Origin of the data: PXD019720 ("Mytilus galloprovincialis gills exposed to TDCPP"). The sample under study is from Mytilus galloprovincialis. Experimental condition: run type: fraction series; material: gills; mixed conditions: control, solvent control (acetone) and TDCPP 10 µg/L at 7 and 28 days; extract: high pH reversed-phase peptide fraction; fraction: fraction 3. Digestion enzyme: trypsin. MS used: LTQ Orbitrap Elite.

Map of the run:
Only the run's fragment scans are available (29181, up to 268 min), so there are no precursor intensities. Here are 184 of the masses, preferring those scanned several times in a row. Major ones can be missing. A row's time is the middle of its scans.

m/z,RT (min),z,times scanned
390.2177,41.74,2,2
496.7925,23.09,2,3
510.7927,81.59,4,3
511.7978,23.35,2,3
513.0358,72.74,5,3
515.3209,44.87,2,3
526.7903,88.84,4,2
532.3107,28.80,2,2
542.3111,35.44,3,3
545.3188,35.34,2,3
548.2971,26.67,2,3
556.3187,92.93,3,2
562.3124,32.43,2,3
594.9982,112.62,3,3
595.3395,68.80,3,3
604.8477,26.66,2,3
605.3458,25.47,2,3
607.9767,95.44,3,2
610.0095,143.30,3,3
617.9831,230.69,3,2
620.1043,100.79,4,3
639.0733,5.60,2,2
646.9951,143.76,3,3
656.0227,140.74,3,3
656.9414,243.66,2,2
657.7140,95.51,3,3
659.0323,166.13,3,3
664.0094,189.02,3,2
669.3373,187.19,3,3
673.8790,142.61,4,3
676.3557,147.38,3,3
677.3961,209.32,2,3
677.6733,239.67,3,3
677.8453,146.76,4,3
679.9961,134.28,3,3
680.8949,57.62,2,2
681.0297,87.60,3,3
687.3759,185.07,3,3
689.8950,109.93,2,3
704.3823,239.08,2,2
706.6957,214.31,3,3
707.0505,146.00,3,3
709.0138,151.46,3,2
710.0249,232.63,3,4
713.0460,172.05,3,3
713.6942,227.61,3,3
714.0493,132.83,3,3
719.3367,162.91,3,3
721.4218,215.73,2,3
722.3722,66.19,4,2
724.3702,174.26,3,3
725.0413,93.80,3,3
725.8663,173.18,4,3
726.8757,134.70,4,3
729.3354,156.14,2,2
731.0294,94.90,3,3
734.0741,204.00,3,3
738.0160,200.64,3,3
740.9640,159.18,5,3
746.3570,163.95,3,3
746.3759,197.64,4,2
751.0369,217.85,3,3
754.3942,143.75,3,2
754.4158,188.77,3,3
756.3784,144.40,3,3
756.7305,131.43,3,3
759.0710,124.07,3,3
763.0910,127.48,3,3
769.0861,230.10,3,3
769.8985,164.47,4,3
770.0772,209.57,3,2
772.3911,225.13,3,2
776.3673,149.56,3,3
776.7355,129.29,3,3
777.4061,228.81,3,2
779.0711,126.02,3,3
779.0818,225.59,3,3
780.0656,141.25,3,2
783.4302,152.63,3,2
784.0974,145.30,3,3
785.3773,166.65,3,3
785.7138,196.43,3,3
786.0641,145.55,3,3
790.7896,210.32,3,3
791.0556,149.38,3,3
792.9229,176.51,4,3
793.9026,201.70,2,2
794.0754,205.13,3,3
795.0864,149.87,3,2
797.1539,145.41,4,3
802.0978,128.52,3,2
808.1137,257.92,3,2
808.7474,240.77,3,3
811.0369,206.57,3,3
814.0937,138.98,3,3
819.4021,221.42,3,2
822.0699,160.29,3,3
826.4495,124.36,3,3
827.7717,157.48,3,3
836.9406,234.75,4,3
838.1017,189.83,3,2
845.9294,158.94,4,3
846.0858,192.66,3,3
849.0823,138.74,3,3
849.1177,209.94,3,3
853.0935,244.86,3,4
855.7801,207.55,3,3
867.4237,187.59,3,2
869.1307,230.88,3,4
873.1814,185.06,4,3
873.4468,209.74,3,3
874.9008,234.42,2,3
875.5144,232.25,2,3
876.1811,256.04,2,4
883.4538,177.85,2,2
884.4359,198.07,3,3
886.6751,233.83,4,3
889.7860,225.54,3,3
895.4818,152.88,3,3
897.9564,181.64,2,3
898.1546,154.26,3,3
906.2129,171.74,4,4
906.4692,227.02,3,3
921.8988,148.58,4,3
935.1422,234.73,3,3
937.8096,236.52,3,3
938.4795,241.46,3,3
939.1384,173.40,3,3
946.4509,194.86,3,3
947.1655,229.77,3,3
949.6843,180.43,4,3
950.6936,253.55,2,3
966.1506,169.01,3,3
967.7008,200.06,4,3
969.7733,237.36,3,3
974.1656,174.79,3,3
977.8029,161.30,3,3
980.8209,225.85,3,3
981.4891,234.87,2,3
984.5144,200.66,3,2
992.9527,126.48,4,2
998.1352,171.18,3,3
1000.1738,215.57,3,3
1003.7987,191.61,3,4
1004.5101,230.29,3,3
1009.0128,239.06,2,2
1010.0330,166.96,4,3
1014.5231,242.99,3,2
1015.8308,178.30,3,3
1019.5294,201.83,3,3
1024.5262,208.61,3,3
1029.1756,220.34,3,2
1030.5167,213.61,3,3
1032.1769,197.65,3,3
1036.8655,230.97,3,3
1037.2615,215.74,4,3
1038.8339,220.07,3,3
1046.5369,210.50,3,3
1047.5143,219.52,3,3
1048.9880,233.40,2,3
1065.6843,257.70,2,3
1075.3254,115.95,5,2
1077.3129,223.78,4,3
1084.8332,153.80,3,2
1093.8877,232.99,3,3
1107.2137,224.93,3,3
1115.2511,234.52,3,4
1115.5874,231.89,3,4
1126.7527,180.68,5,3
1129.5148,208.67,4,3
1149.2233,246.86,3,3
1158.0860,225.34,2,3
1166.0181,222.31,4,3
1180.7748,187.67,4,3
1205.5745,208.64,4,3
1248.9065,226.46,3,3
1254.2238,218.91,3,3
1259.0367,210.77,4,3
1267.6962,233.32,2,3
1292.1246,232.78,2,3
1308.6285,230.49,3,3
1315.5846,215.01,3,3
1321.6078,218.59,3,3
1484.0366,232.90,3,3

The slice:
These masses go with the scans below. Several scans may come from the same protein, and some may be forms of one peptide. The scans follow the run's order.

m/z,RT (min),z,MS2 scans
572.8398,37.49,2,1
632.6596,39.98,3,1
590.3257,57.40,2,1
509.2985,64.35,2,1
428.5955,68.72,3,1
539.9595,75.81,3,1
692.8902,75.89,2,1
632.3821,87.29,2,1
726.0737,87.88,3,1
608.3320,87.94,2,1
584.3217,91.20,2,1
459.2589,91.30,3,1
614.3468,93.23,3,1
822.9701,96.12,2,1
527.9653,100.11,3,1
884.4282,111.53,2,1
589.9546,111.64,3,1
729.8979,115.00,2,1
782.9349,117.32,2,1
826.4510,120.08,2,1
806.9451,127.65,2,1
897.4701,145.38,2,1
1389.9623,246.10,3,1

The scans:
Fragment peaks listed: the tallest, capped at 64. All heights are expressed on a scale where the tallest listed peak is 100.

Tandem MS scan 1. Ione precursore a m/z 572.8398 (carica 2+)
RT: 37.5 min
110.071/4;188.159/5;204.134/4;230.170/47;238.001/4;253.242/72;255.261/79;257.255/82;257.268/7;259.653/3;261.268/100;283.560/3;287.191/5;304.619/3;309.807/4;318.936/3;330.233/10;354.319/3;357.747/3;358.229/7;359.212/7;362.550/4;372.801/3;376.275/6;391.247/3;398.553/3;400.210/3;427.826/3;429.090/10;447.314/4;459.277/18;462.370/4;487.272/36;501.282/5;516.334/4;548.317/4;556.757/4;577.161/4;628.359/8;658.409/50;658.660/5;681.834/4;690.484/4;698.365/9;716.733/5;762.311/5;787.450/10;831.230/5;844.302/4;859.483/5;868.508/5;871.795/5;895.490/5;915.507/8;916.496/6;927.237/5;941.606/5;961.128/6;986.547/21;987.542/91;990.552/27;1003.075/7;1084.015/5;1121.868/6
Candidates, best first: {"[+229.1629]-GAEPNAK[+229.1629]": 0.90}
Source protein: EF-hand domain-containing protein (MGAL_10B019605, A0A8B6G4C5)
Fragment annotation: y4 at 658.41 | tag ion at 230.17 | b3 at 487.27 | a3 at 459.28 | a2 at 330.23 | y5 at 787.45 | b5 at 698.37 | b2 at 358.23 | y1 at 376.28 | b1 at 287.19 | y2 at 447.31

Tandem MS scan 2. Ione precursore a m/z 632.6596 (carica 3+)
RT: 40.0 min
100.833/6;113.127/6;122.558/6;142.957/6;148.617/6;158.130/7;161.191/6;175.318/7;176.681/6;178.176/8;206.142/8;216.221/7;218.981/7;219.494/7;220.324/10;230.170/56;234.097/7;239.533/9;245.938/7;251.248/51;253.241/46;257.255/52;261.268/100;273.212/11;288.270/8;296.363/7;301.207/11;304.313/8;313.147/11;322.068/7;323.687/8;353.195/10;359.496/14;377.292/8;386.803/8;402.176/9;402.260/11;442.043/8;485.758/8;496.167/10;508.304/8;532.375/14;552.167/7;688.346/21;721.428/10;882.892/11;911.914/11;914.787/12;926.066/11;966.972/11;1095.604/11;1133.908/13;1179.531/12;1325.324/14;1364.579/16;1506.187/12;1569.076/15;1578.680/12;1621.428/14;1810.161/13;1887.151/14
Candidates, best first: {"[+229.1629]-ATGNDC[+57.0215]GGTSVDK[+229.1629]R": 0.90}
Source protein: Uncharacterized protein (MGAL_10B051850, A0A8B6BIT1)
Fragment annotation: tag ion at 230.17 | b5 at 688.35 | b12 at 1364.58 | y2 at 532.38 | a1 at 273.21 | b1 at 301.21 | b2 at 402.26

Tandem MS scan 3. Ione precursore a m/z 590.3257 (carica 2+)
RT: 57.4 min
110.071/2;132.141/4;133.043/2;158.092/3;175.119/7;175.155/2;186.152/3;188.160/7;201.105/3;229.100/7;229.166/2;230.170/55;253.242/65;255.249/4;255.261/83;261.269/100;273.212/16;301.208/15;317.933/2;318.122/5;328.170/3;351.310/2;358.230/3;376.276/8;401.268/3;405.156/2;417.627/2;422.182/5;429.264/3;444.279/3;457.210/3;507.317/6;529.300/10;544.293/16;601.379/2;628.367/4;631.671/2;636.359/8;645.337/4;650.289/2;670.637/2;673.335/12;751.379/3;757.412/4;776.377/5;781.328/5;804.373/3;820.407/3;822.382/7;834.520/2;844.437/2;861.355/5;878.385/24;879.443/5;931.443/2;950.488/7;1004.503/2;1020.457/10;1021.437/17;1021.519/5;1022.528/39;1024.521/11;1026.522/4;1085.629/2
Candidates, best first: {"[+229.1629]-AGADEMK[+229.1629]": 0.99}
Source protein: UspA domain-containing protein (MGAL_10B076324, A0A8B6H6V5)
Fragment annotation: tag ion at 230.17 | b4 at 544.29 | a1 at 273.21 | b1 at 301.21 | b5 at 673.34 | y1 at 376.28 | y3 at 636.36 | y2 at 507.32 | y6 at 879.44 | a6 at 776.38 | a5 at 645.34 | b6 at 804.37 | b2 at 358.23 | a3 at 401.27 | b3 at 429.26 | y4 at 751.38

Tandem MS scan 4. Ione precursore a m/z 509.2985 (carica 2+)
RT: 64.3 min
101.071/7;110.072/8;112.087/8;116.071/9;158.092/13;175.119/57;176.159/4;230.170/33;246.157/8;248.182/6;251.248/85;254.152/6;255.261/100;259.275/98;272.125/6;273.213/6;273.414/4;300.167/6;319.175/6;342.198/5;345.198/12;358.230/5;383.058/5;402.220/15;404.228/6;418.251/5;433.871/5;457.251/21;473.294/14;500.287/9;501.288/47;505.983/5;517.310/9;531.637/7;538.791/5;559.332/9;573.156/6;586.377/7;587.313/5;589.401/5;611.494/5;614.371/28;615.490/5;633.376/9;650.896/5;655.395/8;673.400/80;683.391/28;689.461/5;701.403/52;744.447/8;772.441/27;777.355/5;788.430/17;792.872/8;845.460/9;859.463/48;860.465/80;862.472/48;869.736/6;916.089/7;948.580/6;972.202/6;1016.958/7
Candidates, best first: {"[+229.1629]-DGVLSAAR": 0.99}
Source protein: SH3 domain-containing protein (MGAL_10B073607, A0A8B6HA24)
Fragment annotation: y7 at 673.40 | y1 at 175.12 | b5 at 701.40 | b3 at 501.29 | tag ion at 230.17 | b5-H2O at 683.39 | b4 at 614.37 | b6 at 772.44 | b2 at 402.22 | a3 at 473.29 | y1-NH3 at 158.09 | b1 at 345.20 | y5 at 517.31 | a6 at 744.45 | imm R-NH3 at 112.09 | y7-H2O at 655.40 | y2 at 246.16 | a4 at 586.38 | y4 at 404.23 | y3-NH3 at 300.17

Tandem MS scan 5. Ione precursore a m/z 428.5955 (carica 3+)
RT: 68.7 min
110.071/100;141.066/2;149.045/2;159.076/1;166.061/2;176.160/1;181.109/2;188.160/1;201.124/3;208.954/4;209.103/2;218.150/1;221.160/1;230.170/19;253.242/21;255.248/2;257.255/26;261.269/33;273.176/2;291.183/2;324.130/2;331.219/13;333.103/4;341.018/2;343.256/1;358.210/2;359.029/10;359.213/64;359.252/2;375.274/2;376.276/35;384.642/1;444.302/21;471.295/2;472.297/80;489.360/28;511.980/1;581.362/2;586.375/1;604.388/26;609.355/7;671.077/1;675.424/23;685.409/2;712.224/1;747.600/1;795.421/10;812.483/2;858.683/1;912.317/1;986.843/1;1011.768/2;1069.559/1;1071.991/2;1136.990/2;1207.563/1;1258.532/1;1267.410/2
Candidates, best first: {"[+229.1629]-EIHADIK[+229.1629]": 0.98}
Source protein: Dual oxidase maturation factor 1 (MGAL_10B023686, A0A8B6CAD3)
Fragment annotation: imm H at 110.07 | b2 at 472.30 | b1 at 359.21 | y1 at 376.28 | y2 at 489.36 | y3 at 604.39 | y4 at 675.42 | a2 at 444.30 | tag ion at 230.17 | a1 at 331.22 | b5 at 795.42 | b3 at 609.36 | a3 at 581.36 | y1-NH3 at 359.25 | internal-HAD at 324.13 | internal-HA-CO at 181.11 | y5 at 812.48 | internal-HA at 209.10 | y3-H2O at 586.38

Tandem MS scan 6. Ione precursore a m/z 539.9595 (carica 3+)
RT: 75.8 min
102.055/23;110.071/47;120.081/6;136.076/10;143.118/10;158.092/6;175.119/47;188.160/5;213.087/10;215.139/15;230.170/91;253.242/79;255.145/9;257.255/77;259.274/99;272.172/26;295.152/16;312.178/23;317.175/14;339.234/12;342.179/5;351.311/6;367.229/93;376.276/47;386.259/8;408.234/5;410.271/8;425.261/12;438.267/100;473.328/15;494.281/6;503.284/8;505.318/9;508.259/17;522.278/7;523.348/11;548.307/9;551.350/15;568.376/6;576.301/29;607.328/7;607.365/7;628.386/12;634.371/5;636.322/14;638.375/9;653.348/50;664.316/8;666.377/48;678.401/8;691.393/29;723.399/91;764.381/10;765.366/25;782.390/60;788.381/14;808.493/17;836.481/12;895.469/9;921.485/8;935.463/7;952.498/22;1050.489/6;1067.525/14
Candidates, best first: {"[+229.1629]-HALDGLENNLHR": 0.99}
Source protein: Tektin (MGAL_10B039022, A0A8B6CY60)
Fragment annotation: b2 at 438.27 | b1 at 367.23 | tag ion at 230.17 | b5 at 723.40 | y6 at 782.39 | y5 at 653.35 | b4 at 666.38 | y1 at 175.12 | imm H at 110.07 | y6-NH3 at 765.37 | imm E at 102.06 | y2 at 312.18 | y8 at 952.50 | a6 at 808.49 | y2-NH3 at 295.15 | b3 at 551.35 | y9 at 1067.53 | y5-NH3 at 636.32 | a1 at 339.23 | y3 at 425.26 | b6 at 836.48 | y6-H2O at 764.38 | y7 at 895.47 | a2 at 410.27 | y8-NH3 at 935.46 | y4-NH3 at 522.28 | y1-NH3 at 158.09 | y9-NH3 at 1050.49 | y3-NH3 at 408.23 | internal-NNL at 342.18

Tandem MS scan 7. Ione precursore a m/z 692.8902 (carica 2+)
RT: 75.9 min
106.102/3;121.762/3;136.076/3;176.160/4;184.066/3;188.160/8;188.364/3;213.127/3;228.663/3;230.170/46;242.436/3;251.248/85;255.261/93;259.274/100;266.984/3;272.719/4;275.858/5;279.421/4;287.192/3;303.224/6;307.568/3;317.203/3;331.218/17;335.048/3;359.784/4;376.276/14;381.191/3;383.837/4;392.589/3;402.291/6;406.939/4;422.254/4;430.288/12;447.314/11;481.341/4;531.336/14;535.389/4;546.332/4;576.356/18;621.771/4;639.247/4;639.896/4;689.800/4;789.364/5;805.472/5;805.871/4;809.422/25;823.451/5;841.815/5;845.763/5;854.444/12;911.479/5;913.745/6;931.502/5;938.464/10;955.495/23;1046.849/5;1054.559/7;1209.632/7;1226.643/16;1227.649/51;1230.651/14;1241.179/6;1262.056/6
Candidates, best first: {"[+229.1629]-TVTYDEAK[+229.1629]": 0.99}
Source protein: KY-like immunoglobulin-like domain-containing protein (MGAL_10B000226, A0A8B6E6F7)
Fragment annotation: tag ion at 230.17 | b5 at 809.42 | y6 at 955.50 | y3 at 576.36 | b1 at 331.22 | y1 at 376.28 | b3 at 531.34 | b2 at 430.29 | y5 at 854.44 | y2 at 447.31 | b6 at 938.46 | y7 at 1054.56 | a1 at 303.22 | a2 at 402.29 | imm Y at 136.08

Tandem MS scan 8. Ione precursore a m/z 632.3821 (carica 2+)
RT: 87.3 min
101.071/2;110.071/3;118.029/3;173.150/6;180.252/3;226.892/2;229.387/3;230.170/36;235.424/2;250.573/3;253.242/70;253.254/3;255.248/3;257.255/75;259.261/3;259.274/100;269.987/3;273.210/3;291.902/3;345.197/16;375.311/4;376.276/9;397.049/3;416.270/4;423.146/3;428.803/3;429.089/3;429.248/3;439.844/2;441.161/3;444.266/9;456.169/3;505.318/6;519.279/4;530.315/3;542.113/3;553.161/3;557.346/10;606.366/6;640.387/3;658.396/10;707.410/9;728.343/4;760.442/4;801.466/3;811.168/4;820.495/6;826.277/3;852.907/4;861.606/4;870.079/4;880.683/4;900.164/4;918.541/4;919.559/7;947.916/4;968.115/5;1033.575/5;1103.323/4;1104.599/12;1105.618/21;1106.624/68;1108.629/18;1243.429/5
Candidates, best first: {"[+229.1629]-DVLTTEK[+229.1629]": 0.90}
Source protein: PNPLA domain-containing protein (MGAL_10B089083, A0A8B6FL44)
Fragment annotation: tag ion at 230.17 | b1 at 345.20 | b3 at 557.35 | b4 at 658.40 | y1 at 376.28 | y4 at 707.41 | b2 at 444.27 | y6 at 919.56 | y5 at 820.50 | y2 at 505.32 | y3 at 606.37 | a2 at 416.27 | b4-H2O at 640.39

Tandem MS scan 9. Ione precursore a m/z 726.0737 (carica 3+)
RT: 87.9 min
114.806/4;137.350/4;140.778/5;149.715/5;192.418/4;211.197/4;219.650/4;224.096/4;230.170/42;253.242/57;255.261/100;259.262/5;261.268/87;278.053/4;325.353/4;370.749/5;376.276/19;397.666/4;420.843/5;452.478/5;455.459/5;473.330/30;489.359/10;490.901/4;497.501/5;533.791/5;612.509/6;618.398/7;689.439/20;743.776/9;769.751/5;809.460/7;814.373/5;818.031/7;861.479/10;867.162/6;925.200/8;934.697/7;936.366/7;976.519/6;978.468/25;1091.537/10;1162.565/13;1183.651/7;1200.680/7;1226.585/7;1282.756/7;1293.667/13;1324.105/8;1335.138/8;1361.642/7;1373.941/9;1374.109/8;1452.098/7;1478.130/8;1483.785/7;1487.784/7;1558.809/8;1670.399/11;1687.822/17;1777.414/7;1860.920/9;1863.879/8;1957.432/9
Candidates, best first: {"[+229.1629]-K[+229.1629]GQIEADDGDAEIK[+229.1629]": 0.99}
Source protein: KY-like immunoglobulin-like domain-containing protein (MGAL_10B000226, A0A8B6E6F7)
Fragment annotation: tag ion at 230.17 | y4 at 689.44 | y1 at 376.28 | b12 at 1687.82 | y9 at 1162.57 | y6 at 861.48 | y8 at 1091.54 | y2 at 489.36 | b11 at 1558.81 | b10 at 1487.78 | y3 at 618.40 | b7-NH3 at 1183.65 | b7 at 1200.68 | y7 at 976.52

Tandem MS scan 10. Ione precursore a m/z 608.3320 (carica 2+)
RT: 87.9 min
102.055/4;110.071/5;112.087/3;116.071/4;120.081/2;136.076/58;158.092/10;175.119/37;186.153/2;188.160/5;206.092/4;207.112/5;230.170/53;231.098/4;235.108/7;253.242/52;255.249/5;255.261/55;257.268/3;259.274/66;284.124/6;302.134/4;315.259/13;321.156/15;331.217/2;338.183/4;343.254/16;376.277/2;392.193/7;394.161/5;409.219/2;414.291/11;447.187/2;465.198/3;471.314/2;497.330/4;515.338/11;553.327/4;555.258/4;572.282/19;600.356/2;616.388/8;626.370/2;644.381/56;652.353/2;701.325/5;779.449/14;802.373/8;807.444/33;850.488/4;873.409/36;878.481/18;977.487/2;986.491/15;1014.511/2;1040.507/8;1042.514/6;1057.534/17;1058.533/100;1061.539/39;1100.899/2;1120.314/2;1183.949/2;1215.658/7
Candidates, best first: {"[+229.1629]-IATEYAYR": 0.99}
Source protein: Tektin (MGAL_10B039022, A0A8B6CY60)
Fragment annotation: imm Y at 136.08 | b4 at 644.38 | tag ion at 230.17 | y1 at 175.12 | y7 at 873.41 | b5 at 807.44 | y4 at 572.28 | b6 at 878.48 | b1 at 343.25 | y2-NH3 at 321.16 | a5 at 779.45 | a1 at 315.26 | b2 at 414.29 | b3 at 515.34 | y1-NH3 at 158.09 | a4 at 616.39 | y6 at 802.37 | internal-YA at 235.11 | precursor at 1215.66 | y3-NH3 at 392.19 | internal-ATE-H2O at 284.12 | y5 at 701.33 | internal-YA-CO at 207.11 | internal-TEY at 394.16 | b3-H2O at 497.33 | internal-ATE at 302.13 | a6 at 850.49 | imm E at 102.06 | y2 at 338.18 | internal-TE at 231.10 | y4-NH3 at 555.26 | internal-ATEY at 465.20 | imm R-NH3 at 112.09 | b4-H2O at 626.37 | y3 at 409.22

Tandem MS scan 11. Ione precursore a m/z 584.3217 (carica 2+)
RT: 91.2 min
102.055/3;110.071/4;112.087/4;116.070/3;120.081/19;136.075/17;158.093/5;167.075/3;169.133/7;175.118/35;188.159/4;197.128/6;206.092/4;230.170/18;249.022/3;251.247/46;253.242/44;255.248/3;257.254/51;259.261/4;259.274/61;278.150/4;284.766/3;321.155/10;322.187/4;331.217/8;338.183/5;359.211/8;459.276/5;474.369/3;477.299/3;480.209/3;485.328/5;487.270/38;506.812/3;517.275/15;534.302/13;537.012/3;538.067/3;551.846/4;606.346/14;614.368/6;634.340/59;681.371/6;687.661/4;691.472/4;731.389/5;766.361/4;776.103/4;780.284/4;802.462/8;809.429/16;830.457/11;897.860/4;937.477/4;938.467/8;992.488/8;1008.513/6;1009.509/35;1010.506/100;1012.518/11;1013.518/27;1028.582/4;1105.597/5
Candidates, best first: {"[+229.1629]-EQFPVYR": 0.99}
Source protein: Endoplasmic reticulum resident protein 29 (MGAL_10B002933, A0A8B6FHR2)
Fragment annotation: b3 at 634.34 | b2 at 487.27 | y1 at 175.12 | imm F at 120.08 | tag ion at 230.17 | imm Y at 136.08 | y6 at 809.43 | y4-NH3 at 517.28 | a3 at 606.35 | y4 at 534.30 | b5 at 830.46 | y2-NH3 at 321.16 | b1 at 359.21 | a1 at 331.22 | a5 at 802.46 | y5 at 681.37 | b4 at 731.39 | y2 at 338.18 | a2 at 459.28 | y1-NH3 at 158.09 | imm R-NH3 at 112.09 | imm E at 102.06

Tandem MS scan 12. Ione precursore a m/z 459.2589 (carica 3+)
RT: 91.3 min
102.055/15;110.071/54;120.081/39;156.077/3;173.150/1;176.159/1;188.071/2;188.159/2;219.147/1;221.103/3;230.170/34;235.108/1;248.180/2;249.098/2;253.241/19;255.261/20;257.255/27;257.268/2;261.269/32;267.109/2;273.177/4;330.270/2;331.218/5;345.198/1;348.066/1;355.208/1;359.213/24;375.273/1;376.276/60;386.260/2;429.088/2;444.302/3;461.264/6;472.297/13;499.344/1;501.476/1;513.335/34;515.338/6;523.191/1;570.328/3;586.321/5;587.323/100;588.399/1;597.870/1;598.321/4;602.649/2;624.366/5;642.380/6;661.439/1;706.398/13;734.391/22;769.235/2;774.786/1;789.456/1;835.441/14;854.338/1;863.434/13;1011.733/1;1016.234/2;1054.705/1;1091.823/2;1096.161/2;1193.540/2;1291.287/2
Candidates, best first: {"[+229.1629]-ELDFEHK[+229.1629]": 0.99}
Source protein: Glucosamine 6-phosphate N-acetyltransferase (MGAL_10B022082, A0A8B6DQR7)
Fragment annotation: b3 at 587.32 | y1 at 376.28 | imm H at 110.07 | imm F at 120.08 | y2 at 513.34 | tag ion at 230.17 | b1 at 359.21 | b4 at 734.39 | imm E at 102.06 | a5 at 835.44 | b5 at 863.43 | b2 at 472.30 | a4 at 706.40 | y3 at 642.38 | y3-H2O at 624.37 | a1 at 331.22 | a2 at 444.30 | internal-EH-H2O at 249.10 | internal-EH at 267.11

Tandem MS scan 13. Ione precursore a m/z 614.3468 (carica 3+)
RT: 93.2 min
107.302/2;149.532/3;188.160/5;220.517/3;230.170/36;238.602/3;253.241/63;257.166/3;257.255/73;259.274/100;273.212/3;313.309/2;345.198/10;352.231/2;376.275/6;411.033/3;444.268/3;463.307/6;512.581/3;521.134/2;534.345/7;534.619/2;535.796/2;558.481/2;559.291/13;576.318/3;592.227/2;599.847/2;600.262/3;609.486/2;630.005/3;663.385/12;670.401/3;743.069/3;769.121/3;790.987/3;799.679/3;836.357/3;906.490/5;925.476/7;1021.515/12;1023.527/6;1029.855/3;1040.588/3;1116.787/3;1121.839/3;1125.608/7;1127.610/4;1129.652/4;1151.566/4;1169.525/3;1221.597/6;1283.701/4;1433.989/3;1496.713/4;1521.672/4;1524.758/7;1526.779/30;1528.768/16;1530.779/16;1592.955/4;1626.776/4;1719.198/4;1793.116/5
Candidates, best first: {"[+229.1629]-DVDK[+229.1629]FDEASK[+229.1629]": 0.90}
Source protein: ATP-dependent DNA helicase 2 subunit 2 (MGAL_10B049555, A0A8B6GM94)
Fragment annotation: tag ion at 230.17 | b3 at 559.29 | y4 at 663.39 | b1 at 345.20 | y6 at 925.48 | y3 at 534.35 | y1 at 376.28 | y2 at 463.31 | b2 at 444.27

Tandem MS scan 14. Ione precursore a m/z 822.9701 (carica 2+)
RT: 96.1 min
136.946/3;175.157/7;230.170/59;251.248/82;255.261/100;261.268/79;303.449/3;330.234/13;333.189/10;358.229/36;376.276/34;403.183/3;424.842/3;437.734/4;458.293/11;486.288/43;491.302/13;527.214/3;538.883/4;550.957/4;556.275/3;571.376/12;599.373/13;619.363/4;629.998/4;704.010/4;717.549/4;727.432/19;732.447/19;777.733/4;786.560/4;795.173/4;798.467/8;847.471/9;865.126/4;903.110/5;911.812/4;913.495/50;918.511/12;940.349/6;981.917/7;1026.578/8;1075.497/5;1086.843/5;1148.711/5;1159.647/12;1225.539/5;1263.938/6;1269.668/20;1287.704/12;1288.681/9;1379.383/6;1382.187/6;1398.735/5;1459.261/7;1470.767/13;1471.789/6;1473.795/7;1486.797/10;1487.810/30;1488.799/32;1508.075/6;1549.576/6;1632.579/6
Candidates, best first: {"[+229.1629]-QQIQADLQDK[+229.1629]": 0.99}
Source protein: Tektin (MGAL_10B039022, A0A8B6CY60)
Fragment annotation: tag ion at 230.17 | b6 at 913.50 | b2 at 486.29 | b1 at 358.23 | y1 at 376.28 | b9 at 1269.67 | b4 at 727.43 | y4 at 732.45 | b3 at 599.37 | y2 at 491.30 | a1 at 330.23 | y9 at 1287.70 | y8 at 1159.65 | y6 at 918.51 | a3 at 571.38 | a2 at 458.29 | y5 at 847.47 | b5 at 798.47 | b7 at 1026.58 | y3 at 619.36

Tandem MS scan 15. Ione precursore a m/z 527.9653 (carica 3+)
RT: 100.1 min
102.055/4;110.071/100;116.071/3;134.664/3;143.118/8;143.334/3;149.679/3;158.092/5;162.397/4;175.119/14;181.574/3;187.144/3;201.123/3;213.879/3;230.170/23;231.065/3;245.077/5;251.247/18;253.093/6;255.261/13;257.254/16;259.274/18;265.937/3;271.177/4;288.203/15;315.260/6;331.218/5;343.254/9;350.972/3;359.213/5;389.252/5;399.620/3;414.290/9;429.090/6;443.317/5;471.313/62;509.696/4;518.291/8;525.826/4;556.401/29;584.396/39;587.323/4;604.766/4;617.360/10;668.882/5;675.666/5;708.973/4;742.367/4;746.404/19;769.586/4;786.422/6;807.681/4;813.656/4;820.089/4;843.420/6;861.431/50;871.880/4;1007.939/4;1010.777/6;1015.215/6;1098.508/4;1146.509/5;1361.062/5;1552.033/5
Candidates, best first: {"[+229.1629]-IAGLHDEVETIR": 0.99}
Source protein: Beta-chimaerin (MGAL_10B043909, A0A8B6GY58)
Fragment annotation: imm H at 110.07 | b3 at 471.31 | y7 at 861.43 | b4 at 584.40 | a4 at 556.40 | tag ion at 230.17 | y6 at 746.40 | y2 at 288.20 | y1 at 175.12 | y5 at 617.36 | b1 at 343.25 | b2 at 414.29 | y4 at 518.29 | internal-HD at 253.09 | y7-H2O at 843.42 | a1 at 315.26 | internal-DE at 245.08 | y1-NH3 at 158.09 | a3 at 443.32 | y3 at 389.25 | y2-NH3 at 271.18 | imm E at 102.06

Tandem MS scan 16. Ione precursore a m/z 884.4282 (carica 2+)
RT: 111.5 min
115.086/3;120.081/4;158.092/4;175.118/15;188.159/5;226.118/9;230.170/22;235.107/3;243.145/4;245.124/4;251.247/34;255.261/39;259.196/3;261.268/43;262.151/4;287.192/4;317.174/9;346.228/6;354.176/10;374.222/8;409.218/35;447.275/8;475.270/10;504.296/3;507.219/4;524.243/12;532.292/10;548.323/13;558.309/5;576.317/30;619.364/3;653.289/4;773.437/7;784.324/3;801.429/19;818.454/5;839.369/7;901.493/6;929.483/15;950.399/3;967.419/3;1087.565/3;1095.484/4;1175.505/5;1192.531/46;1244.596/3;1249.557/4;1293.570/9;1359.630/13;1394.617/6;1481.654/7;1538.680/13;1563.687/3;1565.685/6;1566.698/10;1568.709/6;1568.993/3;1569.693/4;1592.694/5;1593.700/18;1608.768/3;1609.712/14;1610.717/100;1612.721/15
Candidates, best first: {"[+229.1629]-GSTTPQQWEDFSR": 0.99}
Source protein: Tektin (MGAL_10B039022, A0A8B6CY60)
Fragment annotation: y9 at 1192.53 | y3 at 409.22 | b4 at 576.32 | tag ion at 230.17 | b6 at 801.43 | y1 at 175.12 | b7 at 929.48 | a4 at 548.32 | b10 at 1359.63 | y4 at 524.24 | b3 at 475.27 | internal-PQQ at 354.18 | y10 at 1293.57 | internal-PQ at 226.12 | b2 at 374.22 | a3 at 447.28 | y12 at 1481.65 | y6 at 839.37 | a6 at 773.44 | y11 at 1394.62 | a2 at 346.23 | a7 at 901.49 | b4-H2O at 558.31 | y9-NH3 at 1175.51 | b1 at 287.19 | y2 at 262.15 | y5 at 653.29 | y1-NH3 at 158.09 | y2-NH3 at 245.12 | y8 at 1095.48 | imm F at 120.08 | y4-NH3 at 507.22 | internal-PQQWED at 784.32 | y7-NH3 at 950.40 | a1 at 259.20 | b9 at 1244.60 | y7 at 967.42 | internal-FS at 235.11

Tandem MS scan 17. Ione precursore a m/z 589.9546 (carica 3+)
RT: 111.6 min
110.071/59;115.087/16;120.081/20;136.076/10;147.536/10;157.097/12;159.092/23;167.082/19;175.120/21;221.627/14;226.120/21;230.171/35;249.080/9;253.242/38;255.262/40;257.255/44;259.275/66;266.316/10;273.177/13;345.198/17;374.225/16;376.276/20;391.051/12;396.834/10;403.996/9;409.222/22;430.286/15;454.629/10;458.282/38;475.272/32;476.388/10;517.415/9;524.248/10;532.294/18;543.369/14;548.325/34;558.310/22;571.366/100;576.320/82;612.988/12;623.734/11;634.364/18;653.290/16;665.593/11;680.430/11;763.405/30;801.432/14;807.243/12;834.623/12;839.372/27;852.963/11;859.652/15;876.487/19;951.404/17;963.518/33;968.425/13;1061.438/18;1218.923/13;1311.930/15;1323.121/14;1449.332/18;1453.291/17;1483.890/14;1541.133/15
The same neutral mass as scan 16, in a different charge state and at about the same time. Recurring here: that scan's b3, b4, b6, y1, y3, y4, y5 and y6.
Candidates, best first: {"[+229.1629]-GSTTPQQWEDFSR": 0.99}
Source protein: Tektin (MGAL_10B039022, A0A8B6CY60)
Fragment annotation: b4 at 576.32 | tag ion at 230.17 | a4 at 548.33 | b3 at 475.27 | y6 at 839.37 | imm W at 159.09 | b4-H2O at 558.31 | y3 at 409.22 | y1 at 175.12 | imm F at 120.08 | y5 at 653.29 | b2 at 374.23 | b6 at 801.43 | y4 at 524.25
Likely co-fragmented peptide: [+229.1629]-DLLHPSLEEEK[+229.1629], 3+, precursor 590.00. Ions: y1 at 376.28 | b2 at 458.28 | b3 at 571.37 | y3 at 634.36 | y4 at 763.41 | y5 at 876.49 | y6 at 963.52

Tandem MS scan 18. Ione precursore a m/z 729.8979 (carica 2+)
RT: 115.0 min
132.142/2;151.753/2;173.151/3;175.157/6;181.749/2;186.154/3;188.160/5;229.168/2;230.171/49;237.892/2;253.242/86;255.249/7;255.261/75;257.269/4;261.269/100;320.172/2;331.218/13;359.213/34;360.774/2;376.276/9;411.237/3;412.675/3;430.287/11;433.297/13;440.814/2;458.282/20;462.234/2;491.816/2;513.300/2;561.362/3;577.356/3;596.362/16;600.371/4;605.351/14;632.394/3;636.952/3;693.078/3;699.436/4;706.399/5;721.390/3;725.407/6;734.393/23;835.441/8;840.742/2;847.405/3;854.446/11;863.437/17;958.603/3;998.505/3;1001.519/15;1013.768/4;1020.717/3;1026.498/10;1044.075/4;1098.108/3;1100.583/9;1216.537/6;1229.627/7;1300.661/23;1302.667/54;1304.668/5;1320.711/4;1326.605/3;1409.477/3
Candidates, best first: {"[+229.1629]-EVFEEYGK[+229.1629]": 0.99}
Source protein: Heterogeneous nuclear ribonucleoprotein A1/A3 (MGAL_10B015944, A0A8B6D225)
Fragment annotation: tag ion at 230.17 | b1 at 359.21 | b4 at 734.39 | b2 at 458.28 | b5 at 863.44 | y3 at 596.36 | y6 at 1001.52 | b3 at 605.35 | a1 at 331.22 | y2 at 433.30 | y5 at 854.45 | a2 at 430.29 | b6 at 1026.50 | y1 at 376.28 | y7 at 1100.58 | a5 at 835.44 | y4 at 725.41 | a4 at 706.40 | a6 at 998.51 | a3 at 577.36 | precursor-NH3²⁺ at 721.39

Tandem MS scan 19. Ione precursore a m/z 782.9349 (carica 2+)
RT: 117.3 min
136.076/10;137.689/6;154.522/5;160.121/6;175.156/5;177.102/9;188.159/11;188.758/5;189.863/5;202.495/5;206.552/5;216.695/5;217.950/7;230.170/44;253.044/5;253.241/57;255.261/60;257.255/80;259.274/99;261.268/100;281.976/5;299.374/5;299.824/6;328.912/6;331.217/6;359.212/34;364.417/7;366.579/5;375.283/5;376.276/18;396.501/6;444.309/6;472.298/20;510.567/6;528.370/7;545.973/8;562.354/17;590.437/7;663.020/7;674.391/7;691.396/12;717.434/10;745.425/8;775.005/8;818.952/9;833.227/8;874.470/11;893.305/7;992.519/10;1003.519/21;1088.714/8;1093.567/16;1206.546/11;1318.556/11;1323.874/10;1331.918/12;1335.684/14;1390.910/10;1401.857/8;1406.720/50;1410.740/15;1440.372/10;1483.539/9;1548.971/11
Candidates, best first: {"[+229.1629]-EITTAEEWK[+229.1629]": 0.99}
Source protein: Uncharacterized protein (MGAL_10B074844, A0A8B6DVE6)
Fragment annotation: tag ion at 230.17 | b1 at 359.21 | b7 at 1003.52 | b2 at 472.30 | y1 at 376.28 | y2 at 562.35 | y7 at 1093.57 | y3 at 691.40 | b6 at 874.47 | y6 at 992.52 | a5 at 717.43 | b5 at 745.43 | b4 at 674.39 | a1 at 331.22

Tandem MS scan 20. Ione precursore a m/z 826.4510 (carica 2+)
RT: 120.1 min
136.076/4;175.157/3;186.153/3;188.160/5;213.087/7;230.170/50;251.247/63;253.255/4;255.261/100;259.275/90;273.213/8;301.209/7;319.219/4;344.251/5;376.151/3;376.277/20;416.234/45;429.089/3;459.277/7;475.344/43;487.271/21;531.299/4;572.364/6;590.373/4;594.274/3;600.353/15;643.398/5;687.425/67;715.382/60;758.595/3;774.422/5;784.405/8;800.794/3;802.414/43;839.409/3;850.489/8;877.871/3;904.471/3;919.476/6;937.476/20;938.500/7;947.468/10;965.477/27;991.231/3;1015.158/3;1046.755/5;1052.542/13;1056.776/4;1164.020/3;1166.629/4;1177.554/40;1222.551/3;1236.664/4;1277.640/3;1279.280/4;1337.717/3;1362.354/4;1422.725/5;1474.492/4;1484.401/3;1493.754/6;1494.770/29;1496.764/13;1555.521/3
Candidates, best first: {"[+229.1629]-ADALDSYPDVK[+229.1629]": 0.99}
Source protein: Glutathione S-transferase sigma 2 (J7IEQ6)
Fragment annotation: y4 at 687.43 | b5 at 715.38 | tag ion at 230.17 | b2 at 416.23 | y2 at 475.34 | b6 at 802.41 | b9 at 1177.55 | b7 at 965.48 | b3 at 487.27 | y1 at 376.28 | b4 at 600.35 | y7 at 1052.54 | b7-H2O at 947.47 | a1 at 273.21 | b6-H2O at 784.41 | y5 at 850.49 | b1 at 301.21 | a3 at 459.28 | internal-PD at 213.09 | y3-H2O at 572.36 | a6 at 774.42 | y9 at 1236.66 | y3 at 590.37 | imm Y at 136.08 | internal-YPD at 376.15

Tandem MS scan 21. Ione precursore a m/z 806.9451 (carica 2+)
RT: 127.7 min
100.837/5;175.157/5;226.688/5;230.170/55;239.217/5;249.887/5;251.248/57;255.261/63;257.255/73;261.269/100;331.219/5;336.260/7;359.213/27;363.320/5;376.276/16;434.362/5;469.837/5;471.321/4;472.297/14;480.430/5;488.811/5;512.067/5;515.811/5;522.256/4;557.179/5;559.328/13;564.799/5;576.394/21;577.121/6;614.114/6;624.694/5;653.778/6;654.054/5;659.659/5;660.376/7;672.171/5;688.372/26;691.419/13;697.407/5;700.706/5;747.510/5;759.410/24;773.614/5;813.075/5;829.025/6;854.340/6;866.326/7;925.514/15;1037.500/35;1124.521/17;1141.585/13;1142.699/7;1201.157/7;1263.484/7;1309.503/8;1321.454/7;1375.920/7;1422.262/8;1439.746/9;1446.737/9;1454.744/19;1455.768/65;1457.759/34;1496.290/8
Candidates, best first: {"[+229.1629]-ELSEAYDSLK[+229.1629]": 0.99}
Source protein: SH3 domain-containing protein (MGAL_10B073607, A0A8B6HA24)
Fragment annotation: tag ion at 230.17 | b7 at 1037.50 | b1 at 359.21 | b4 at 688.37 | b5 at 759.41 | y3 at 576.39 | y1 at 376.28 | y6 at 925.51 | b2 at 472.30 | y8 at 1141.59 | b3 at 559.33 | y4 at 691.42 | a4 at 660.38 | a1 at 331.22

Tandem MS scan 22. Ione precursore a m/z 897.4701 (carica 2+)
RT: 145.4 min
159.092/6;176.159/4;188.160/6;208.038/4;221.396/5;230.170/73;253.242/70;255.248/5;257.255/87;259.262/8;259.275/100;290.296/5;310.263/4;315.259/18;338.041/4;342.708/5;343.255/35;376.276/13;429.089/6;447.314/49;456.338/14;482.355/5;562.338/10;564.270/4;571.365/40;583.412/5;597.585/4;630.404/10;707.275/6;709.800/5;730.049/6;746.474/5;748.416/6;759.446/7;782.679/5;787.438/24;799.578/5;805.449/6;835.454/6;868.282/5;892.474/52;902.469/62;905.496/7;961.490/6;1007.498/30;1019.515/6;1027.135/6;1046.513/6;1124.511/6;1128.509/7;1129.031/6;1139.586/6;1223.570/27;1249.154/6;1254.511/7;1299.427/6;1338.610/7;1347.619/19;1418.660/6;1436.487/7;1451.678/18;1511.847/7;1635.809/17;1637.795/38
Candidates, best first: {"[+229.1629]-LLDSEN[+0.9840]GSWDAK[+229.1629]": 0.99}
Source protein: Uncharacterized protein (MGAL_10B083560, A0A8B6CHE2)
Fragment annotation: tag ion at 230.17 | b6 at 902.47 | y6 at 892.47 | y2 at 447.31 | b3 at 571.37 | b1 at 343.26 | y7 at 1007.50 | y9 at 1223.57 | b5 at 787.44 | b10 at 1347.62 | y11 at 1451.68 | a1 at 315.26 | b2 at 456.34 | y1 at 376.28 | y3 at 562.34 | y10 at 1338.61 | a5 at 759.45 | y4 at 748.42 | b11 at 1418.66 | y5 at 835.45 | b8 at 1046.51 | imm W at 159.09

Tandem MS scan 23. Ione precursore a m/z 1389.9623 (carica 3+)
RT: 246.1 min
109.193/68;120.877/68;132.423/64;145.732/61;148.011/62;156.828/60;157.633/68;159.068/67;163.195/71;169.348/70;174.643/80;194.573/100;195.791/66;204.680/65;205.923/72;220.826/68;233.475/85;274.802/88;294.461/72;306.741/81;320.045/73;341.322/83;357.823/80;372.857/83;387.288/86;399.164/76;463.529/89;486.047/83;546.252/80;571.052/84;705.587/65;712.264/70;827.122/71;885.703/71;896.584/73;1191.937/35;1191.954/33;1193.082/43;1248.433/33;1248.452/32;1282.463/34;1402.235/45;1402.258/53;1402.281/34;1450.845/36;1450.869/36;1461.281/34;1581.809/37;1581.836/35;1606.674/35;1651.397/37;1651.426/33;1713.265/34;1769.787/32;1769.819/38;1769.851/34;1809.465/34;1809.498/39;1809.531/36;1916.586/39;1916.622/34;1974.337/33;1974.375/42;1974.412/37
Candidates, best first: no peptide assigned

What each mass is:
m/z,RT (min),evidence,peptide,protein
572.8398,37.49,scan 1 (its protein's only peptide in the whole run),[+229.1629]-GAEPNAK[+229.1629],EF-hand domain-containing protein (A0A8B6G4C5) (rests on one peptide)
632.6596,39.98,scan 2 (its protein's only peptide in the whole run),[+229.1629]-ATGNDC[+57.0215]GGTSVDK[+229.1629]R,Uncharacterized protein (A0A8B6BIT1) (rests on one peptide)
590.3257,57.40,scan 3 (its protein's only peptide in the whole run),[+229.1629]-AGADEMK[+229.1629],UspA domain-containing protein (A0A8B6H6V5) (rests on one peptide)
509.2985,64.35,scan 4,[+229.1629]-DGVLSAAR,SH3 domain-containing protein (A0A8B6HA24)
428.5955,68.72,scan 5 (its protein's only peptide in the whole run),[+229.1629]-EIHADIK[+229.1629],Dual oxidase maturation factor 1 (A0A8B6CAD3) (rests on one peptide)
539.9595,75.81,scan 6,[+229.1629]-HALDGLENNLHR,Tektin (A0A8B6CY60)
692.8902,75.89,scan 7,[+229.1629]-TVTYDEAK[+229.1629],KY-like immunoglobulin-like domain-containing protein (A0A8B6E6F7)
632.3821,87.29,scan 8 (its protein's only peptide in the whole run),[+229.1629]-DVLTTEK[+229.1629],PNPLA domain-containing protein (A0A8B6FL44) (rests on one peptide)
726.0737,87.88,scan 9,[+229.1629]-K[+229.1629]GQIEADDGDAEIK[+229.1629],KY-like immunoglobulin-like domain-containing protein (A0A8B6E6F7)
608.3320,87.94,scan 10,[+229.1629]-IATEYAYR,Tektin (A0A8B6CY60)
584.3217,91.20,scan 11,[+229.1629]-EQFPVYR,Endoplasmic reticulum resident protein 29 (A0A8B6FHR2)
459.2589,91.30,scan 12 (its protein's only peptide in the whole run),[+229.1629]-ELDFEHK[+229.1629],Glucosamine 6-phosphate N-acetyltransferase (A0A8B6DQR7) (rests on one peptide)
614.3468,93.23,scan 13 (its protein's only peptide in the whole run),[+229.1629]-DVDK[+229.1629]FDEASK[+229.1629],ATP-dependent DNA helicase 2 subunit 2 (A0A8B6GM94) (rests on one peptide)
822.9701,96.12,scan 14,[+229.1629]-QQIQADLQDK[+229.1629],Tektin (A0A8B6CY60)
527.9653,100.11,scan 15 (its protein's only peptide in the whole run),[+229.1629]-IAGLHDEVETIR,Beta-chimaerin (A0A8B6GY58) (rests on one peptide)
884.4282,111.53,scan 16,[+229.1629]-GSTTPQQWEDFSR,Tektin (A0A8B6CY60)
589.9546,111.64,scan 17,[+229.1629]-GSTTPQQWEDFSR,Tektin (A0A8B6CY60)
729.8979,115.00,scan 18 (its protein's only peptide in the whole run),[+229.1629]-EVFEEYGK[+229.1629],Heterogeneous nuclear ribonucleoprotein A1/A3 (A0A8B6D225) (rests on one peptide)
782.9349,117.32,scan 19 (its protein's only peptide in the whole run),[+229.1629]-EITTAEEWK[+229.1629],Uncharacterized protein (A0A8B6DVE6) (rests on one peptide)
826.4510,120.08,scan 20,[+229.1629]-ADALDSYPDVK[+229.1629],Glutathione S-transferase sigma 2 (J7IEQ6)
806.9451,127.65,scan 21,[+229.1629]-ELSEAYDSLK[+229.1629],SH3 domain-containing protein (A0A8B6HA24)
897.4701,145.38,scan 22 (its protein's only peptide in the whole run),[+229.1629]-LLDSEN[+0.9840]GSWDAK[+229.1629],Uncharacterized protein (A0A8B6CHE2) (rests on one peptide)
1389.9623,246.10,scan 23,unknown,-

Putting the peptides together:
- Scans 4 and 21: 2 peptides of SH3 domain-containing protein (MGAL_10B073607, A0A8B6HA24). These scans cover residues 101-108 and 140-149 of its 916 residues.
- Scans 6, 10, 14, 16 and 17: 4 peptides of Tektin (MGAL_10B039022, A0A8B6CY60). These scans cover residues 169-178, 210-222, 258-265 and 360-371 of its 422 residues.
- Scans 7 and 9: 2 peptides of KY-like immunoglobulin-like domain-containing protein (MGAL_10B000226, A0A8B6E6F7). These scans cover residues 297-304 and 457-470 of its 1090 residues.